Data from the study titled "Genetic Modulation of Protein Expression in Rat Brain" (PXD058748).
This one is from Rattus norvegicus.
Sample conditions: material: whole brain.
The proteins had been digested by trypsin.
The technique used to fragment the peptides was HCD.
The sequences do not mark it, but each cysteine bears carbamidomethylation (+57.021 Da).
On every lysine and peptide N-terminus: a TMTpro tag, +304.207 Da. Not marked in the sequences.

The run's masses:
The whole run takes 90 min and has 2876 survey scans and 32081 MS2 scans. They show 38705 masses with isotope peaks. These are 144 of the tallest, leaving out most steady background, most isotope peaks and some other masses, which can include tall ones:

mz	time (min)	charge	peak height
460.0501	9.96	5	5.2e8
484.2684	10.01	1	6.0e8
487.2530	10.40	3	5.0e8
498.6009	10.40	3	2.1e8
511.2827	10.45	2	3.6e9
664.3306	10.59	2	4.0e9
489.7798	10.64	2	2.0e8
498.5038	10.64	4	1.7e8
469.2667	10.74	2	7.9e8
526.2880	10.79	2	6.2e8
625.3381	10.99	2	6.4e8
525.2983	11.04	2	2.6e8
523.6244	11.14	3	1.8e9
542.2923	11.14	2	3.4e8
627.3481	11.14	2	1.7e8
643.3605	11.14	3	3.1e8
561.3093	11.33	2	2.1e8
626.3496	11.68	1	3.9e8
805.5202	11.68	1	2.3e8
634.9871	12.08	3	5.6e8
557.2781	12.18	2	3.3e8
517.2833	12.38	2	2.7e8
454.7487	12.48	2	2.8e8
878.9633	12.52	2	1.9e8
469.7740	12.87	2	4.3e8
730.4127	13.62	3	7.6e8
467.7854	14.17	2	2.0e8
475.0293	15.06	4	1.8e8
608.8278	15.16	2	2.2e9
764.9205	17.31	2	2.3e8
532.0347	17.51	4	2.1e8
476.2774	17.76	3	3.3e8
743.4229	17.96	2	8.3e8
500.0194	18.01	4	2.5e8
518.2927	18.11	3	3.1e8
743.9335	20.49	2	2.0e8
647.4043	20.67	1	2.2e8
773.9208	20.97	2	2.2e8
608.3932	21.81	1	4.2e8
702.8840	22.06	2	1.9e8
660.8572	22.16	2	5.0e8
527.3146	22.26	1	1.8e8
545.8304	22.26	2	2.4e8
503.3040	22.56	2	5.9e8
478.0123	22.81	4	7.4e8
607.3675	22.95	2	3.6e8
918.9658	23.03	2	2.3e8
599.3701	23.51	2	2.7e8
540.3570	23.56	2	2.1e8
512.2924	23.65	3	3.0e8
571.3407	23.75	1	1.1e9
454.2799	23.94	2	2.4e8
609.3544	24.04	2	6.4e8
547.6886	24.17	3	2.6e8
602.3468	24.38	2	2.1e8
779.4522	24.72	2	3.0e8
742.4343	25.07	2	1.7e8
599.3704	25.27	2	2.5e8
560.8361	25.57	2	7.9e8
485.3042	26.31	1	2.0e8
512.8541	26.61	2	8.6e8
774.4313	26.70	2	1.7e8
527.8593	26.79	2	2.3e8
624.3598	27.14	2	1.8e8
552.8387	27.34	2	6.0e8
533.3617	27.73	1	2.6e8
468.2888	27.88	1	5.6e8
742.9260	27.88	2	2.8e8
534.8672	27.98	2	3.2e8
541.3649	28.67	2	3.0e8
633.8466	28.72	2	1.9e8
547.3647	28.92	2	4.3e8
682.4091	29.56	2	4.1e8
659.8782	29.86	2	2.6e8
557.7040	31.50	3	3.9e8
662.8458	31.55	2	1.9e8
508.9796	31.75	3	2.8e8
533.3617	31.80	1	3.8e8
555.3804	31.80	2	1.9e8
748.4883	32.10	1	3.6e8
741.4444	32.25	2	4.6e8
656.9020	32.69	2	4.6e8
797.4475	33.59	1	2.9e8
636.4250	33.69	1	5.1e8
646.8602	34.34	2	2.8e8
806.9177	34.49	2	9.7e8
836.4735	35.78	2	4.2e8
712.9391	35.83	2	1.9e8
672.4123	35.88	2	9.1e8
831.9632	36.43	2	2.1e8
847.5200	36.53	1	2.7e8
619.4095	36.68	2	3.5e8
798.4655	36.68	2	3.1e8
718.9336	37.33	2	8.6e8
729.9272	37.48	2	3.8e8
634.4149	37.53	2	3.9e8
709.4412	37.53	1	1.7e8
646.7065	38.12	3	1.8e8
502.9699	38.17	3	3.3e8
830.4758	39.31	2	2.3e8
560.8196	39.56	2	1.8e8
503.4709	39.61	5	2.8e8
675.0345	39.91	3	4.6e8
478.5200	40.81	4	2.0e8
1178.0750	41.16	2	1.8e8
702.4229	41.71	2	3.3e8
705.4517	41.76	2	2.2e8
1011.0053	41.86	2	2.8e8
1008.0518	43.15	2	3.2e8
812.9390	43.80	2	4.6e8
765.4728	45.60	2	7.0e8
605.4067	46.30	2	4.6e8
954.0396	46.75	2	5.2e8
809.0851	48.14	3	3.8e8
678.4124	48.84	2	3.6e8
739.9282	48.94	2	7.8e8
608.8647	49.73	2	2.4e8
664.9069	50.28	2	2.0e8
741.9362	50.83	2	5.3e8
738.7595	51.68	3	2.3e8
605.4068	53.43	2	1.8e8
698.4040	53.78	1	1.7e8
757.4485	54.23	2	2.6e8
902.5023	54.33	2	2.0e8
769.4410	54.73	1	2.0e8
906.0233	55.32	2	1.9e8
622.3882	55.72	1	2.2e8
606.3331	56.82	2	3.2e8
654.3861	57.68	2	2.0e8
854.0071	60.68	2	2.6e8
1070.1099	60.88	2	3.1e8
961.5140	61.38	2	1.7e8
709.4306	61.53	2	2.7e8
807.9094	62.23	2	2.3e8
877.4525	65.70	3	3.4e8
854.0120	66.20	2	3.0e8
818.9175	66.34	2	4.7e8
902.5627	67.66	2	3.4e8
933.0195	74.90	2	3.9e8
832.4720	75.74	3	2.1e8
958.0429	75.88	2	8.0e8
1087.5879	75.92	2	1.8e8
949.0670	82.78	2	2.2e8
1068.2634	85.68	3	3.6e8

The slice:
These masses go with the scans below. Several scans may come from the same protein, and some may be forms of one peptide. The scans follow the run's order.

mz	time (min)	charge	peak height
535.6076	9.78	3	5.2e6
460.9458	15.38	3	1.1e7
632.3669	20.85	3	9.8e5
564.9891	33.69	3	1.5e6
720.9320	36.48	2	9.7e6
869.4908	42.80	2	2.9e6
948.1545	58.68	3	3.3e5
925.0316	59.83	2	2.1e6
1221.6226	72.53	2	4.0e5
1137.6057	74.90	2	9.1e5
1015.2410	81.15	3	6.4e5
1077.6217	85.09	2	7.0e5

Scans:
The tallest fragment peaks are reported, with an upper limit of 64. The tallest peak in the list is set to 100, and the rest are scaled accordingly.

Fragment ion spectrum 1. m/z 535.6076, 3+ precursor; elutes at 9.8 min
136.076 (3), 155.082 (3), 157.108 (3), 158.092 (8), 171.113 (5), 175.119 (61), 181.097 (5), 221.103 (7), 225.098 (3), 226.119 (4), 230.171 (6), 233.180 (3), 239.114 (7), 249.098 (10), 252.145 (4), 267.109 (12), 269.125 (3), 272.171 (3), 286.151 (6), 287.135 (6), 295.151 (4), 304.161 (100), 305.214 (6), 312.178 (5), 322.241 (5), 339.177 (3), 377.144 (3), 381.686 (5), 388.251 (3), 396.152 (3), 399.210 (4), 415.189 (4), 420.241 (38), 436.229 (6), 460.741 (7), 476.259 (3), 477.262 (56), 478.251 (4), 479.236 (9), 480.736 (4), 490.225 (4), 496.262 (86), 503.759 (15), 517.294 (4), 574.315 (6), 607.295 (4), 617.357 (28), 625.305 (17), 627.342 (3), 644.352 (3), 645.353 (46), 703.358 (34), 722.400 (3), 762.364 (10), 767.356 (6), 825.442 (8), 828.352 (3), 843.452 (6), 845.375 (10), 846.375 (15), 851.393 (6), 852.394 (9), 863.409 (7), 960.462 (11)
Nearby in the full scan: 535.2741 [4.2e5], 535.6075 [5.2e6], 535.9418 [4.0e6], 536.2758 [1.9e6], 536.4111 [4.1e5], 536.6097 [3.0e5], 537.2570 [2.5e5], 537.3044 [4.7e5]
Best candidate: DGPAPTHEPSHR (0.99)
From: Coiled-coil domain containing 9 (Ccdc9, M0RA86)
Annotated peaks:
136.076 3 unassigned
155.082 3 GP internal
157.108 3 y1-H2O
158.092 8 y1-NH3
171.113 5 unassigned
175.119 61 y1
181.097 5 unassigned
221.103 7 TH-H2O internal
225.098 3 SH internal
226.119 4 GPA internal
230.171 6 unassigned
233.180 3 unassigned
239.114 7 TH internal
249.098 10 HE-H2O internal
252.145 4 unassigned
267.109 12 HE internal
269.125 3 unassigned
272.171 3 unassigned
286.151 6 unassigned
287.135 6 unassigned
295.151 4 y2-NH3
304.161 100 unassigned
305.214 6 whole tag
312.178 5 y2
322.241 5 unassigned
339.177 3 unassigned
377.144 3 unassigned
381.686 5 y6++
388.251 3 unassigned
396.152 3 unassigned
399.210 4 y3
415.189 4 unassigned
420.241 38 b1
436.229 6 unassigned
460.741 7 unassigned
476.259 3 unassigned
477.262 56 b2
478.251 4 y4-H2O
479.236 9 y4-NH3
480.736 4 y8++
490.225 4 unassigned
496.262 86 y4
503.759 15 unassigned
517.294 4 unassigned
574.315 6 b3
607.295 4 y5-H2O
617.357 28 a4
625.305 17 y5
627.342 3 b4-H2O
644.352 3 unassigned
645.353 46 b4
703.358 34 unassigned
722.400 3 unassigned
762.364 10 y6
767.356 6 unassigned
825.442 8 b6-H2O
828.352 3 unassigned
843.452 6 b6
845.375 10 unassigned
846.375 15 unassigned
851.393 6 unassigned
852.394 9 unassigned
863.409 7 y7
960.462 11 y8

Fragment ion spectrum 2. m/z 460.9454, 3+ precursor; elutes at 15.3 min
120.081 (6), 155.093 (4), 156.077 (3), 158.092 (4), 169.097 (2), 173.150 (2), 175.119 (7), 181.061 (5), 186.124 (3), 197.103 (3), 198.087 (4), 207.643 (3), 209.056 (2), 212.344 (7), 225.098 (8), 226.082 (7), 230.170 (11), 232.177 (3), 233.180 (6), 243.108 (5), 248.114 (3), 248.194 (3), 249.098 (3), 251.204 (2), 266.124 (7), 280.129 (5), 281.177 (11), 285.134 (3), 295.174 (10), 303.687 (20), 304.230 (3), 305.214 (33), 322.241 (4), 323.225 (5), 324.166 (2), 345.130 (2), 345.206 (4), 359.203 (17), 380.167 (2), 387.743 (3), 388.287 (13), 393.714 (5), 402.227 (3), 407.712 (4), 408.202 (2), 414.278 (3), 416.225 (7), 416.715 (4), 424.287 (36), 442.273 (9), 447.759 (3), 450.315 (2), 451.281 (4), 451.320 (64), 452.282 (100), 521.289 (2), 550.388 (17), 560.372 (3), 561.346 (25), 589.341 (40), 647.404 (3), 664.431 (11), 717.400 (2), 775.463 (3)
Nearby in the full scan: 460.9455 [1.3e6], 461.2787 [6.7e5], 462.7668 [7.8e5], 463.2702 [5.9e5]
Best candidate: HFGGQVK (0.30)
From: Klotho (Kl, Q9Z2Y9), if the peptide is right
Annotated peaks:
120.081 6 imm F
155.093 4 unassigned
156.077 3 unassigned
158.092 4 unassigned
169.097 2 unassigned
173.150 2 unassigned
175.119 7 unassigned
181.061 5 unassigned
186.124 3 unassigned
197.103 3 unassigned
198.087 4 unassigned
207.643 3 unassigned
209.056 2 unassigned
212.344 7 unassigned
225.098 8 unassigned
226.082 7 unassigned
230.170 11 unassigned
232.177 3 unassigned
233.180 6 unassigned
243.108 5 GGQ internal
248.114 3 unassigned
248.194 3 unassigned
249.098 3 unassigned
251.204 2 unassigned
266.124 7 unassigned
280.129 5 unassigned
281.177 11 unassigned
285.134 3 unassigned
295.174 10 b2++
303.687 20 unassigned
304.230 3 unassigned
305.214 33 whole tag
322.241 4 unassigned
323.225 5 unassigned
324.166 2 unassigned
345.130 2 unassigned
345.206 4 unassigned
359.203 17 unassigned
380.167 2 unassigned
387.743 3 unassigned
388.287 13 unassigned
393.714 5 unassigned
402.227 3 unassigned
407.712 4 b5-NH3++
408.202 2 unassigned
414.278 3 a1
416.225 7 b5++
416.715 4 unassigned
424.287 36 unassigned
442.273 9 b1
447.759 3 unassigned
450.315 2 unassigned
451.281 4 unassigned
451.320 64 y1
452.282 100 unassigned
521.289 2 unassigned
550.388 17 y2
560.372 3 unassigned
561.346 25 a2
589.341 40 b2
647.404 3 unassigned
664.431 11 unassigned
717.400 2 unassigned
775.463 3 y5-NH3

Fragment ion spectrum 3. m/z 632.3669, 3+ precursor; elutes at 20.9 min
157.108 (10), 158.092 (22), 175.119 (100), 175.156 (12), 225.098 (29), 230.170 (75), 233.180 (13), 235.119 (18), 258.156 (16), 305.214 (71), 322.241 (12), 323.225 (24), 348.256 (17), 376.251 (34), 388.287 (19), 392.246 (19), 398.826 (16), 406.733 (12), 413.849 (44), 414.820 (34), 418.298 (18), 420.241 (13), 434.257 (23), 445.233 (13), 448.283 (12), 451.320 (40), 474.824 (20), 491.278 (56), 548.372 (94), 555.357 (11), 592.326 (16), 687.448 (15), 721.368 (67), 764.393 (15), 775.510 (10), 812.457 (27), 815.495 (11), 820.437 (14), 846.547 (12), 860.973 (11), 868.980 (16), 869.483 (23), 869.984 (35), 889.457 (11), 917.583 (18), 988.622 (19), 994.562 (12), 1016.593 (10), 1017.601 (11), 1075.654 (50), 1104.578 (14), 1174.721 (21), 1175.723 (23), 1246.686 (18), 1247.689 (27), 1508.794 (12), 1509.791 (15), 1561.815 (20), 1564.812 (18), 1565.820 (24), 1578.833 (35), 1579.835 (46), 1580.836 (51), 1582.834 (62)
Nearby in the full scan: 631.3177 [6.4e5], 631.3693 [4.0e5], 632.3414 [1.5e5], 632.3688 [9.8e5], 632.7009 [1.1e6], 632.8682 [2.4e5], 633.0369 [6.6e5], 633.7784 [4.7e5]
Best candidate: ADTEVSAAAARPK (0.99)
From: Melanoma-associated antigen D1 (Maged1, Q9ES73)
Annotated peaks:
157.108 10 unassigned
158.092 22 unassigned
175.119 100 unassigned
175.156 12 unassigned
225.098 29 unassigned
230.170 75 unassigned
233.180 13 unassigned
235.119 18 unassigned
258.156 16 unassigned
305.214 71 whole tag
322.241 12 unassigned
323.225 24 unassigned
348.256 17 a1
376.251 34 b1
388.287 19 unassigned
392.246 19 unassigned
398.826 16 unassigned
406.733 12 unassigned
413.849 44 unassigned
414.820 34 unassigned
418.298 18 unassigned
420.241 13 unassigned
434.257 23 unassigned
445.233 13 unassigned
448.283 12 unassigned
451.320 40 y1
474.824 20 unassigned
491.278 56 b2
548.372 94 y2
555.357 11 unassigned
592.326 16 b3
687.448 15 y3-NH3
721.368 67 b4
764.393 15 unassigned
775.510 10 y4
812.457 27 unassigned
815.495 11 unassigned
820.437 14 b5
846.547 12 y5
860.973 11 unassigned
868.980 16 unassigned
869.483 23 unassigned
869.984 35 unassigned
889.457 11 b6-H2O
917.583 18 y6
988.622 19 y7
994.562 12 unassigned
1016.593 10 unassigned
1017.601 11 unassigned
1075.654 50 y8
1104.578 14 unassigned
1174.721 21 y9
1175.723 23 y9 isotope
1246.686 18 unassigned
1247.689 27 unassigned
1508.794 12 unassigned
1509.791 15 unassigned
1561.815 20 unassigned
1564.812 18 unassigned
1565.820 24 unassigned
1578.833 35 unassigned
1579.835 46 unassigned
1580.836 51 unassigned
1582.834 62 unassigned

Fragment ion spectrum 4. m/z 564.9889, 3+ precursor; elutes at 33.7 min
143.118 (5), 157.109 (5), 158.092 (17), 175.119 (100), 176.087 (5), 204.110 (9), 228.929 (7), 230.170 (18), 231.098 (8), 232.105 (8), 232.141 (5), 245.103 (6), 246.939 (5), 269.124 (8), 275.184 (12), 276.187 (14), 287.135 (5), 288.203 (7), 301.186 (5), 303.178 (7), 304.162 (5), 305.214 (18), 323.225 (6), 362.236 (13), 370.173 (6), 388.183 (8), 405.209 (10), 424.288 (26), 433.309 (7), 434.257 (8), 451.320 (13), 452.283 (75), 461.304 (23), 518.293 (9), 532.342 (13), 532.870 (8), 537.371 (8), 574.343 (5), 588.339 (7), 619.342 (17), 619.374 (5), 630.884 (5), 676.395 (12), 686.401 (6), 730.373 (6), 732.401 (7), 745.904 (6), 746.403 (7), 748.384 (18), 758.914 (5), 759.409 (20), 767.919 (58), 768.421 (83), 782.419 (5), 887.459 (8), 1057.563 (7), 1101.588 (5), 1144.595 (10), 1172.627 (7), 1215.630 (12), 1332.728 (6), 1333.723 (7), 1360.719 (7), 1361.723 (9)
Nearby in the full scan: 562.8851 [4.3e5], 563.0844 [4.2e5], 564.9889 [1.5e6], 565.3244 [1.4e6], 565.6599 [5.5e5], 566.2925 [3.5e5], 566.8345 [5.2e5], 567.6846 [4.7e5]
Best candidate: GVASGLRETITER (0.99)
From: Phosphatidylinositol-specific phospholipase C, X domain containing 3 (Plcxd3, D4A1H2)
Annotated peaks:
143.118 5 unassigned
157.109 5 y1-H2O
158.092 17 y1-NH3
175.119 100 y1
176.087 5 unassigned
204.110 9 unassigned
228.929 7 unassigned
230.170 18 unassigned
231.098 8 unassigned
232.105 8 unassigned
232.141 5 unassigned
245.103 6 unassigned
246.939 5 unassigned
269.124 8 unassigned
275.184 12 unassigned
276.187 14 unassigned
287.135 5 y2-NH3
288.203 7 unassigned
301.186 5 unassigned
303.178 7 unassigned
304.162 5 y2
305.214 18 whole tag
323.225 6 unassigned
362.236 13 b1
370.173 6 unassigned
388.183 8 y3-NH3
405.209 10 y3
424.288 26 unassigned
433.309 7 a2
434.257 8 unassigned
451.320 13 unassigned
452.283 75 unassigned
461.304 23 b2
518.293 9 y4
532.342 13 b3
532.870 8 unassigned
537.371 8 unassigned
574.343 5 unassigned
588.339 7 b9++
619.342 17 y5
619.374 5 b4
630.884 5 unassigned
676.395 12 b5
686.401 6 b11-H2O++
730.373 6 y6-H2O
732.401 7 unassigned
745.904 6 unassigned
746.403 7 unassigned
748.384 18 y6
758.914 5 unassigned
759.409 20 unassigned
767.919 58 unassigned
768.421 83 unassigned
782.419 5 unassigned
887.459 8 y7-NH3
1057.563 7 y9-NH3
1101.588 5 unassigned
1144.595 10 y10-NH3
1172.627 7 unassigned
1215.630 12 y11-NH3
1332.728 6 unassigned
1333.723 7 unassigned
1360.719 7 unassigned
1361.723 9 unassigned

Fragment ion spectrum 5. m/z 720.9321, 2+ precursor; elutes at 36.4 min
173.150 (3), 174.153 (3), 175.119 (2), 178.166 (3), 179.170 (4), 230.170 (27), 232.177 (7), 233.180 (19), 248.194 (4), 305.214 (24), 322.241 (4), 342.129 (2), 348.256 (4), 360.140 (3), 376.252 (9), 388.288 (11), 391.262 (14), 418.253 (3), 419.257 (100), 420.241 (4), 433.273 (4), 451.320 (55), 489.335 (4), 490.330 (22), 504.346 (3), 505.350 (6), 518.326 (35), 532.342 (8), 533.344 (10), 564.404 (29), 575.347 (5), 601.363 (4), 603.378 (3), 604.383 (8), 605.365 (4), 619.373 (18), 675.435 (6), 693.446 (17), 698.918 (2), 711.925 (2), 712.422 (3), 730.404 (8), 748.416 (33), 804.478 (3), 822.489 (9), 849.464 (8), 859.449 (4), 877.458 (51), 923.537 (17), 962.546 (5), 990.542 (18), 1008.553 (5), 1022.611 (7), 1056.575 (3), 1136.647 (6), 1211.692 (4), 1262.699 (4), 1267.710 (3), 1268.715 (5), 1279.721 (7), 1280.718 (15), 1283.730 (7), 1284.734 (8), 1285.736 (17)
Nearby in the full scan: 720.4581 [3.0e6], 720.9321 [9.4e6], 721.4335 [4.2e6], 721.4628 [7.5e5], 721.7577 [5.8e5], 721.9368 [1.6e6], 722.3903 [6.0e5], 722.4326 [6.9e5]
Best candidate: NVTEELK (0.99)
From: Ceramide transfer protein (Cert1, D4ACN6)
Annotated peaks:
173.150 3 unassigned
174.153 3 unassigned
175.119 2 unassigned
178.166 3 unassigned
179.170 4 unassigned
230.170 27 unassigned
232.177 7 unassigned
233.180 19 unassigned
248.194 4 unassigned
305.214 24 whole tag
322.241 4 unassigned
342.129 2 TEE-H2O internal
348.256 4 unassigned
360.140 3 TEE internal
376.252 9 unassigned
388.288 11 unassigned
391.262 14 a1
418.253 3 unassigned
419.257 100 b1
420.241 4 unassigned
433.273 4 unassigned
451.320 55 y1
489.335 4 unassigned
490.330 22 a2
504.346 3 unassigned
505.350 6 unassigned
518.326 35 b2
532.342 8 unassigned
533.344 10 unassigned
564.404 29 y2
575.347 5 unassigned
601.363 4 b3-H2O
603.378 3 unassigned
604.383 8 unassigned
605.365 4 unassigned
619.373 18 b3
675.435 6 y3-H2O
693.446 17 y3
698.918 2 unassigned
711.925 2 precursor-H2O++
712.422 3 precursor-NH3++
730.404 8 b4-H2O
748.416 33 b4
804.478 3 y4-H2O
822.489 9 y4
849.464 8 a5
859.449 4 b5-H2O
877.458 51 b5
923.537 17 y5
962.546 5 a6
990.542 18 b6
1008.553 5 unassigned
1022.611 7 y6
1056.575 3 unassigned
1136.647 6 unassigned
1211.692 4 unassigned
1262.699 4 unassigned
1267.710 3 unassigned
1268.715 5 unassigned
1279.721 7 unassigned
1280.718 15 unassigned
1283.730 7 unassigned
1284.734 8 unassigned
1285.736 17 unassigned

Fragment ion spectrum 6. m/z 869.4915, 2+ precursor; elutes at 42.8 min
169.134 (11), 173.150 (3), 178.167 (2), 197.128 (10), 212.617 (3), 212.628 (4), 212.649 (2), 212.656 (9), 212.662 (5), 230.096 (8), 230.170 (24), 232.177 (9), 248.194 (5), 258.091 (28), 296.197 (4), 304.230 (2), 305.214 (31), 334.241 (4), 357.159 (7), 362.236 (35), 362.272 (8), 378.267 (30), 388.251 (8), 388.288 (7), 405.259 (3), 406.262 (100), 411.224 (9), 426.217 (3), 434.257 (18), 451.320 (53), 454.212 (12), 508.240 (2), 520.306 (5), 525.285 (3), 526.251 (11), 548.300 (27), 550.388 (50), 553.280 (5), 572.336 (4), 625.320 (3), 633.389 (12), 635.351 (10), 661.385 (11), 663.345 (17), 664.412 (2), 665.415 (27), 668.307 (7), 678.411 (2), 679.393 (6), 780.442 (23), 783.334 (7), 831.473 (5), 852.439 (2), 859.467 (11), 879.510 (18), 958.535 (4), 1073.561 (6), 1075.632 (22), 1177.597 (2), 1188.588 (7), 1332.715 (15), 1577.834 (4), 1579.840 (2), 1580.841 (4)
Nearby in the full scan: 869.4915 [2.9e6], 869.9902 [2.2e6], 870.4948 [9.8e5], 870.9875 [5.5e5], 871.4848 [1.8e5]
Best candidate: TPCPVVDDVK (0.99)
From: RCG46046 (Astn1, A6ID38)
Annotated peaks:
169.134 11 PV-CO internal
173.150 3 unassigned
178.167 2 unassigned
197.128 10 PV internal
212.617 3 unassigned
212.628 4 unassigned
212.649 2 unassigned
212.656 9 unassigned
212.662 5 unassigned
230.096 8 PC-CO internal
230.170 24 unassigned
232.177 9 unassigned
248.194 5 unassigned
258.091 28 PC internal
296.197 4 PVV internal
304.230 2 unassigned
305.214 31 whole tag
334.241 4 unassigned
357.159 7 CPV internal
362.236 35 unassigned
362.272 8 unassigned
378.267 30 a1
388.251 8 unassigned
388.288 7 unassigned
405.259 3 unassigned
406.262 100 b1
411.224 9 PVVD internal
426.217 3 unassigned
434.257 18 unassigned
451.320 53 y1
454.212 12 PCPV internal
508.240 2 unassigned
520.306 5 unassigned
525.285 3 unassigned
526.251 11 PVVDD internal
548.300 27 unassigned
550.388 50 y2
553.280 5 PCPVV internal
572.336 4 unassigned
625.320 3 PVVDDV internal
633.389 12 unassigned
635.351 10 a3
661.385 11 unassigned
663.345 17 b3
664.412 2 unassigned
665.415 27 y3
668.307 7 PCPVVD internal
678.411 2 unassigned
679.393 6 unassigned
780.442 23 y4
783.334 7 unassigned
831.473 5 a5
852.439 2 unassigned
859.467 11 b5
879.510 18 y5
958.535 4 b6
1073.561 6 b7
1075.632 22 y7
1177.597 2 unassigned
1188.588 7 b8
1332.715 15 y9
1577.834 4 unassigned
1579.840 2 unassigned
1580.841 4 unassigned

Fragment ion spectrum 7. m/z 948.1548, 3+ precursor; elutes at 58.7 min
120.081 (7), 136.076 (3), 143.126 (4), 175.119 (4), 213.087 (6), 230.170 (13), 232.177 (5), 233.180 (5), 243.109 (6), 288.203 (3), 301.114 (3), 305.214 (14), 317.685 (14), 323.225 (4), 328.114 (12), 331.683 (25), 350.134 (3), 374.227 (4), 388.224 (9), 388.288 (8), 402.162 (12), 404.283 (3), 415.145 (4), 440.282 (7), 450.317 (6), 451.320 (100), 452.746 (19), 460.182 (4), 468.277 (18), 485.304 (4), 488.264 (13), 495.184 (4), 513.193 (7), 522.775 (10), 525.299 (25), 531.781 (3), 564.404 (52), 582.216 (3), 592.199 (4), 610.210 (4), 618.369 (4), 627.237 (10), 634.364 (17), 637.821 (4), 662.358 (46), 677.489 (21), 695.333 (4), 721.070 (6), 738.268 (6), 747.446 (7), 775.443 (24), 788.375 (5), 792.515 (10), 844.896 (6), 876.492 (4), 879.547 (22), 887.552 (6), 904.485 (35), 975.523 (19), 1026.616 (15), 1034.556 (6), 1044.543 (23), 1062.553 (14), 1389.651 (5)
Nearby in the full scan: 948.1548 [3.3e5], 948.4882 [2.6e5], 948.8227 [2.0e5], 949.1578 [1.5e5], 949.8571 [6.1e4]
Best candidate: YGHLEASPDDGQNQFSDIIK (0.99)
From: Utrophin (Utrn, G3V7L1)
Annotated peaks:
120.081 7 imm F
136.076 3 imm Y
143.126 4 unassigned
175.119 4 unassigned
213.087 6 PD internal
230.170 13 unassigned
232.177 5 unassigned
233.180 5 unassigned
243.109 6 QN internal
288.203 3 unassigned
301.114 3 DGQ internal
305.214 14 whole tag
317.685 14 unassigned
323.225 4 unassigned
328.114 12 PDD internal
331.683 25 b3++
350.134 3 FSD internal
374.227 4 unassigned
388.224 9 b4++
388.288 8 unassigned
402.162 12 unassigned
404.283 3 unassigned
415.145 4 SPDD internal
440.282 7 unassigned
450.317 6 unassigned
451.320 100 y1
452.746 19 b5++
460.182 4 unassigned
468.277 18 b1
485.304 4 unassigned
488.264 13 b6++
495.184 4 unassigned
513.193 7 PDDGQ internal
522.775 10 b7-H2O++
525.299 25 b2
531.781 3 b7++
564.404 52 y2
582.216 3 unassigned
592.199 4 unassigned
610.210 4 unassigned
618.369 4 unassigned
627.237 10 PDDGQN internal
634.364 17 a3
637.821 4 b9++
662.358 46 b3
677.489 21 y3
695.333 4 b10++
721.070 6 unassigned
738.268 6 unassigned
747.446 7 a4
775.443 24 b4
788.375 5 unassigned
792.515 10 y4
844.896 6 b13++
876.492 4 a5
879.547 22 y5
887.552 6 unassigned
904.485 35 b5
975.523 19 b6
1026.616 15 y6
1034.556 6 a7
1044.543 23 b7-H2O
1062.553 14 b7
1389.651 5 b10

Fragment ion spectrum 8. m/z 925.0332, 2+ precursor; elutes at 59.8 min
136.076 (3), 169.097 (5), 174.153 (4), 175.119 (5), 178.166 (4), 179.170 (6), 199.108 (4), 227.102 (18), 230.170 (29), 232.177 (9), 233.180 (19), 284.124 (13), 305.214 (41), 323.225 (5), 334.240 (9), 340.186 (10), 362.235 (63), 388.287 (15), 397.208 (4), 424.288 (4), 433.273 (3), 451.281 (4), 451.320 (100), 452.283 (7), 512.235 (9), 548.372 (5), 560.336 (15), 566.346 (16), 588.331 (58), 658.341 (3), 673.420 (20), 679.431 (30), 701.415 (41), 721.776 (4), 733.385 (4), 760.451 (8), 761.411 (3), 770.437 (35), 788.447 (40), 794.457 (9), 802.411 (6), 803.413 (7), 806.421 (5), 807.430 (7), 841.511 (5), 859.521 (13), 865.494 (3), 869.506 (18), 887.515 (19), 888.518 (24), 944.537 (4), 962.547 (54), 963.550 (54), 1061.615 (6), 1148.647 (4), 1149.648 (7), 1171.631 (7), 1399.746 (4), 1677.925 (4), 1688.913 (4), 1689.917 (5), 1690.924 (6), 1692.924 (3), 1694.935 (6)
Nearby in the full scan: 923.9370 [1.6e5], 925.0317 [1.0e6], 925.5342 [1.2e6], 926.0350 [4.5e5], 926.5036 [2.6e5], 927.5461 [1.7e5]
Best candidate: GPEISVPADLDK (0.99)
From: Utrophin (Utrn, G3V7L1)
Annotated peaks:
136.076 3 unassigned
169.097 5 PA internal
174.153 4 unassigned
175.119 5 unassigned
178.166 4 unassigned
179.170 6 unassigned
199.108 4 PE-CO internal
227.102 18 PE internal
230.170 29 unassigned
232.177 9 unassigned
233.180 19 unassigned
284.124 13 PAD internal
305.214 41 whole tag
323.225 5 unassigned
334.240 9 a1
340.186 10 PEI internal
362.235 63 b1
388.287 15 unassigned
397.208 4 PADL internal
424.288 4 unassigned
433.273 3 unassigned
451.281 4 unassigned
451.320 100 y1
452.283 7 unassigned
512.235 9 PADLD internal
548.372 5 unassigned
560.336 15 a3
566.346 16 y2
588.331 58 b3
658.341 3 unassigned
673.420 20 a4
679.431 30 y3
701.415 41 b4
721.776 4 unassigned
733.385 4 unassigned
760.451 8 a5
761.411 3 unassigned
770.437 35 b5-H2O
788.447 40 b5
794.457 9 y4
802.411 6 unassigned
803.413 7 unassigned
806.421 5 unassigned
807.430 7 unassigned
841.511 5 unassigned
859.521 13 a6
865.494 3 y5
869.506 18 b6-H2O
887.515 19 b6
888.518 24 unassigned
944.537 4 y6-H2O
962.547 54 y6
963.550 54 y6 isotope
1061.615 6 y7
1148.647 4 y8
1149.648 7 unassigned
1171.631 7 unassigned
1399.746 4 unassigned
1677.925 4 unassigned
1688.913 4 unassigned
1689.917 5 unassigned
1690.924 6 unassigned
1692.924 3 unassigned
1694.935 6 unassigned

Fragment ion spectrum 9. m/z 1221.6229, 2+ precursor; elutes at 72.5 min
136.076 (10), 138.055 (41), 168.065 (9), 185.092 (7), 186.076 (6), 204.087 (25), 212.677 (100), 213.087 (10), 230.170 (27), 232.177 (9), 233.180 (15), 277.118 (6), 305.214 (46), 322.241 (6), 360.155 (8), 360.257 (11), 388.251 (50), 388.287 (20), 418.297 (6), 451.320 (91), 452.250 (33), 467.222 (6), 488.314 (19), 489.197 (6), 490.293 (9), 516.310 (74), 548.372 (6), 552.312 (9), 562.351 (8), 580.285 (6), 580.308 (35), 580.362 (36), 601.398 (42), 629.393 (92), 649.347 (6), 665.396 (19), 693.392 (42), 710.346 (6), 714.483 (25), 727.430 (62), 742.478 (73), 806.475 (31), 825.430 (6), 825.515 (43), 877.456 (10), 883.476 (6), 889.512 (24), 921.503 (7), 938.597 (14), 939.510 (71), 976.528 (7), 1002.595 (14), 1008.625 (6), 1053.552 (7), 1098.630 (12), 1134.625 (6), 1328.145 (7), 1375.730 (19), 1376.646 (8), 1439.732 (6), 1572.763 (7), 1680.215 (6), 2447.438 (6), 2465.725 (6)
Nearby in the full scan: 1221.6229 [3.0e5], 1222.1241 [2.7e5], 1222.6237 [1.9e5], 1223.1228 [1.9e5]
Best candidate: M[Oxidation]QLIM[Oxidation]LCYNPDFEK (0.99)
From: Glutathione S-transferase Mu 1 (Gstm1, P04905)
Annotated peaks:
136.076 10 imm Y
138.055 41 unassigned
168.065 9 unassigned
185.092 7 unassigned
186.076 6 unassigned
204.087 25 unassigned
212.677 100 unassigned
213.087 10 unassigned
230.170 27 unassigned
232.177 9 unassigned
233.180 15 unassigned
277.118 6 unassigned
305.214 46 whole tag
322.241 6 unassigned
360.155 8 PDF internal
360.257 11 unassigned
388.251 50 unassigned
388.287 20 unassigned
418.297 6 unassigned
451.320 91 y1
452.250 33 b1
467.222 6 unassigned
488.314 19 unassigned
489.197 6 PDFE internal
490.293 9 unassigned
516.310 74 b2-CH4SO
548.372 6 unassigned
552.312 9 a2
562.351 8 y2-H2O
580.285 6 unassigned
580.308 35 b2
580.362 36 y2
601.398 42 unassigned
629.393 92 b3-CH4SO
649.347 6 unassigned
665.396 19 a3
693.392 42 b3
710.346 6 unassigned
714.483 25 unassigned
727.430 62 y3
742.478 73 b4-CH4SO
806.475 31 b4
825.430 6 y4-NH3
825.515 43 unassigned
877.456 10 unassigned
883.476 6 unassigned
889.512 24 b5-CH4SO
921.503 7 y5-H2O
938.597 14 unassigned
939.510 71 y5
976.528 7 unassigned
1002.595 14 b6-CH4SO
1008.625 6 unassigned
1053.552 7 y6
1098.630 12 unassigned
1134.625 6 unassigned
1328.145 7 unassigned
1375.730 19 unassigned
1376.646 8 y8
1439.732 6 b9-CH4SO
1572.763 7 y10-CH4SO
1680.215 6 unassigned
2447.438 6 unassigned
2465.725 6 unassigned

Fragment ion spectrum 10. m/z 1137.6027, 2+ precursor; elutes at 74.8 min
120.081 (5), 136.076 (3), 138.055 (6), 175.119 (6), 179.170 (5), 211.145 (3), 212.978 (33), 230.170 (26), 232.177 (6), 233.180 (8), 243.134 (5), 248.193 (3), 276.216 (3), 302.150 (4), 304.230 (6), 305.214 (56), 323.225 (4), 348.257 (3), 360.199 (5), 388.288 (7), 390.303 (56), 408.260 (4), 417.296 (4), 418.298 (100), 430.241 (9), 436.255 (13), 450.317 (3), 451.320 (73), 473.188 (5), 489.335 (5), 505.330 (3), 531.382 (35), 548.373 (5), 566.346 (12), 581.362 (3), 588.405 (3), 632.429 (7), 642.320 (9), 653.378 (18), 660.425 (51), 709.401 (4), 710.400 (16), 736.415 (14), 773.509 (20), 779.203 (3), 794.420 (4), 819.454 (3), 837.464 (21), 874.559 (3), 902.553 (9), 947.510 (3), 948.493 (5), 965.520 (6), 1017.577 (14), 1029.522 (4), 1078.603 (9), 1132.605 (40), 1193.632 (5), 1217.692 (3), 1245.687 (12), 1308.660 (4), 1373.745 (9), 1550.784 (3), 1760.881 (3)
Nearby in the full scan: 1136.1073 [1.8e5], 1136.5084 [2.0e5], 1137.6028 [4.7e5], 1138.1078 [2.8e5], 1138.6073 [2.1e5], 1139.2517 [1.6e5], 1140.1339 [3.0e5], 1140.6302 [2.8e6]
Best candidate: ILELEDDIQTM[Oxidation]SDK (0.99)
From: Calcium-binding and coiled-coil domain-containing protein 1 (Calcoco1, Q66HR5)
Annotated peaks:
120.081 5 unassigned
136.076 3 unassigned
138.055 6 unassigned
175.119 6 unassigned
179.170 5 unassigned
211.145 3 unassigned
212.978 33 unassigned
230.170 26 unassigned
232.177 6 unassigned
233.180 8 unassigned
243.134 5 LE internal
248.193 3 unassigned
276.216 3 unassigned
302.150 4 unassigned
304.230 6 unassigned
305.214 56 whole tag
323.225 4 unassigned
348.257 3 unassigned
360.199 5 unassigned
388.288 7 unassigned
390.303 56 a1
408.260 4 unassigned
417.296 4 unassigned
418.298 100 b1
430.241 9 unassigned
436.255 13 unassigned
450.317 3 unassigned
451.320 73 y1
473.188 5 LEDD internal
489.335 5 unassigned
505.330 3 unassigned
531.382 35 b2
548.373 5 unassigned
566.346 12 y2
581.362 3 unassigned
588.405 3 unassigned
632.429 7 a3
642.320 9 unassigned
653.378 18 y3
660.425 51 b3
709.401 4 unassigned
710.400 16 unassigned
736.415 14 y4-CH4SO
773.509 20 b4
779.203 3 unassigned
794.420 4 unassigned
819.454 3 unassigned
837.464 21 y5-CH4SO
874.559 3 a5
902.553 9 b5
947.510 3 unassigned
948.493 5 unassigned
965.520 6 y6-CH4SO
1017.577 14 b6
1029.522 4 y6
1078.603 9 y7-CH4SO
1132.605 40 b7
1193.632 5 y8-CH4SO
1217.692 3 a8
1245.687 12 b8
1308.660 4 y9-CH4SO
1373.745 9 b9
1550.784 3 y11-CH4SO
1760.881 3 unassigned

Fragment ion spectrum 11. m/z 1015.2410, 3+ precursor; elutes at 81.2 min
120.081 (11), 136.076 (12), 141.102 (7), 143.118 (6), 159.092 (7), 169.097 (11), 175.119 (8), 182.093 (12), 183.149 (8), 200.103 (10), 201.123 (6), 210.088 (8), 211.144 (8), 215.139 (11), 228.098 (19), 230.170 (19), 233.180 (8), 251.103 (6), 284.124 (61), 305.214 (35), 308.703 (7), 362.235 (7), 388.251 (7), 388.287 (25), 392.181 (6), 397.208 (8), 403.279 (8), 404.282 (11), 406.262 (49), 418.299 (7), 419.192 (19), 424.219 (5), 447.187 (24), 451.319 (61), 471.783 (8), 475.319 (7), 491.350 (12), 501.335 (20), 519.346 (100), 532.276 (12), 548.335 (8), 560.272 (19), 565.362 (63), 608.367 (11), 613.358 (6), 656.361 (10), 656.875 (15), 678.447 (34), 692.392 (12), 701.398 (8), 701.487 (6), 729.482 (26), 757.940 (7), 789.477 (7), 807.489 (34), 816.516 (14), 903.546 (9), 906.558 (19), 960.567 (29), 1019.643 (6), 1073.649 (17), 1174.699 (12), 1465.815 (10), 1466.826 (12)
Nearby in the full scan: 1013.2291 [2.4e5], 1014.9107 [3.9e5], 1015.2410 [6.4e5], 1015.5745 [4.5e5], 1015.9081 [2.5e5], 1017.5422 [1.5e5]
Best candidate: TIPLSSGIM[Oxidation]SSALPADYLVEINK (0.90)
From: Utrophin (Utrn, G3V7L1)
Annotated peaks:
120.081 11 unassigned
136.076 12 imm Y
141.102 7 PA-CO internal
143.118 6 unassigned
159.092 7 unassigned
169.097 11 PA internal
175.119 8 unassigned
182.093 12 unassigned
183.149 8 IP-CO internal
200.103 10 unassigned
201.123 6 LS internal
210.088 8 unassigned
211.144 8 IP internal
215.139 11 unassigned
228.098 19 unassigned
230.170 19 unassigned
233.180 8 unassigned
251.103 6 unassigned
284.124 61 PAD internal
305.214 35 whole tag
308.703 7 unassigned
362.235 7 unassigned
388.251 7 unassigned
388.287 25 unassigned
392.181 6 DYL internal
397.208 8 LPAD internal
403.279 8 unassigned
404.282 11 unassigned
406.262 49 b1
418.299 7 unassigned
419.192 19 unassigned
424.219 5 unassigned
447.187 24 PADY internal
451.319 61 y1
471.783 8 unassigned
475.319 7 unassigned
491.350 12 a2
501.335 20 b2-H2O
519.346 100 b2
532.276 12 unassigned
548.335 8 y2-NH3
560.272 19 PADYL internal
565.362 63 y2
608.367 11 unassigned
613.358 6 unassigned
656.361 10 unassigned
656.875 15 unassigned
678.447 34 y3
692.392 12 unassigned
701.398 8 unassigned
701.487 6 a4
729.482 26 b4
757.940 7 unassigned
789.477 7 y4-H2O
807.489 34 y4
816.516 14 b5
903.546 9 b6
906.558 19 y5
960.567 29 b7
1019.643 6 y6
1073.649 17 b8
1174.699 12 unassigned
1465.815 10 unassigned
1466.826 12 unassigned

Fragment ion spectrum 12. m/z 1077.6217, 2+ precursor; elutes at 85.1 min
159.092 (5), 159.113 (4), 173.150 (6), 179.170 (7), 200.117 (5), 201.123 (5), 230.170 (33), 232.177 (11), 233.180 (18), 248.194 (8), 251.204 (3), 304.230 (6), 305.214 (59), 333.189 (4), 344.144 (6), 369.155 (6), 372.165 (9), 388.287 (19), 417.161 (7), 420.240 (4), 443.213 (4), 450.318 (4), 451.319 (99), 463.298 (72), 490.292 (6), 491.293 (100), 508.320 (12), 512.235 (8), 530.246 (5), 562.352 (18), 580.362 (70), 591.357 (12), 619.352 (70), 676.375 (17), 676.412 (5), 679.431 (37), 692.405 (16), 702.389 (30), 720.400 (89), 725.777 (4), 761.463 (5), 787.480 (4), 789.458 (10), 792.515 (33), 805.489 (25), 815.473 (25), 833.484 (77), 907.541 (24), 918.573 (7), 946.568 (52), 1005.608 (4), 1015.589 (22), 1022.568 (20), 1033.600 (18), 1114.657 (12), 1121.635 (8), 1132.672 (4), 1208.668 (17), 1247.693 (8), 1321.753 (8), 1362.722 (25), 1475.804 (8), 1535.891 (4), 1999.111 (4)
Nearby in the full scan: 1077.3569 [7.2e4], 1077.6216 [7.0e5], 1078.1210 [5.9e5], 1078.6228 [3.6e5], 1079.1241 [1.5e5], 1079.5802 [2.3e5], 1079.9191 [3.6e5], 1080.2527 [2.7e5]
Best candidate: WQTLLSVDDLVEK (0.99)
From: N-acetylglucosamine-6-sulfatase (Gns, Q32KJ5)
Annotated peaks:
159.092 5 imm W
159.113 4 unassigned
173.150 6 unassigned
179.170 7 unassigned
200.117 5 unassigned
201.123 5 LS internal
230.170 33 unassigned
232.177 11 unassigned
233.180 18 unassigned
248.194 8 unassigned
251.204 3 unassigned
304.230 6 unassigned
305.214 59 whole tag
333.189 4 unassigned
344.144 6 DDL internal
369.155 6 unassigned
372.165 9 unassigned
388.287 19 unassigned
417.161 7 SVDD internal
420.240 4 unassigned
443.213 4 VDDL internal
450.318 4 unassigned
451.319 99 y1
463.298 72 a1
490.292 6 unassigned
491.293 100 b1
508.320 12 unassigned
512.235 8 unassigned
530.246 5 unassigned
562.352 18 y2-H2O
580.362 70 y2
591.357 12 a2
619.352 70 b2
676.375 17 unassigned
676.412 5 unassigned
679.431 37 y3
692.405 16 a3
702.389 30 b3-H2O
720.400 89 b3
725.777 4 unassigned
761.463 5 unassigned
787.480 4 unassigned
789.458 10 unassigned
792.515 33 y4
805.489 25 a4
815.473 25 b4-H2O
833.484 77 b4
907.541 24 y5
918.573 7 a5
946.568 52 b5
1005.608 4 a6
1015.589 22 b6-H2O
1022.568 20 y6
1033.600 18 b6
1114.657 12 b7-H2O
1121.635 8 y7
1132.672 4 b7
1208.668 17 y8
1247.693 8 b8
1321.753 8 y9
1362.722 25 b9
1475.804 8 b10
1535.891 4 y11
1999.111 4 unassigned

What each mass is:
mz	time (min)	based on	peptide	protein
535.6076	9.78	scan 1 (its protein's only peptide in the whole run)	DGPAPTHEPSHR	Ccdc9 (rests on one peptide)
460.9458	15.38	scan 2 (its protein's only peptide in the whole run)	HFGGQVK (only a guess)	Kl, if the peptide is right (rests on one peptide)
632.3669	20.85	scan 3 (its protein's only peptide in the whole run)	ADTEVSAAAARPK	Maged1 (rests on one peptide)
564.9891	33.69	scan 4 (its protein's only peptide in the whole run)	GVASGLRETITER	Plcxd3 (rests on one peptide)
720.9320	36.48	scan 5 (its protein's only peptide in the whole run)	NVTEELK	Cert1 (rests on one peptide)
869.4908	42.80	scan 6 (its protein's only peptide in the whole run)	TPCPVVDDVK	Astn1 (rests on one peptide)
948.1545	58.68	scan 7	YGHLEASPDDGQNQFSDIIK	Utrn
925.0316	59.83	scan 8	GPEISVPADLDK	Utrn
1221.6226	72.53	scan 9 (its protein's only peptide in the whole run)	M[Oxidation]QLIM[Oxidation]LCYNPDFEK	Gstm1 (rests on one peptide)
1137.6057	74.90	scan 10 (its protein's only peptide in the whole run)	ILELEDDIQTM[Oxidation]SDK	Calcoco1 (rests on one peptide)
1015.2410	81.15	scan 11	TIPLSSGIM[Oxidation]SSALPADYLVEINK	Utrn
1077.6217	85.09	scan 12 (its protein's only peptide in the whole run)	WQTLLSVDDLVEK	Gns (rests on one peptide)

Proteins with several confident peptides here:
- Scans 7, 8 and 11: 3 peptides of Utrophin (Utrn, G3V7L1). These scans cover residues 4-23, 1846-1868 and 2209-2220 of its 3419 residues.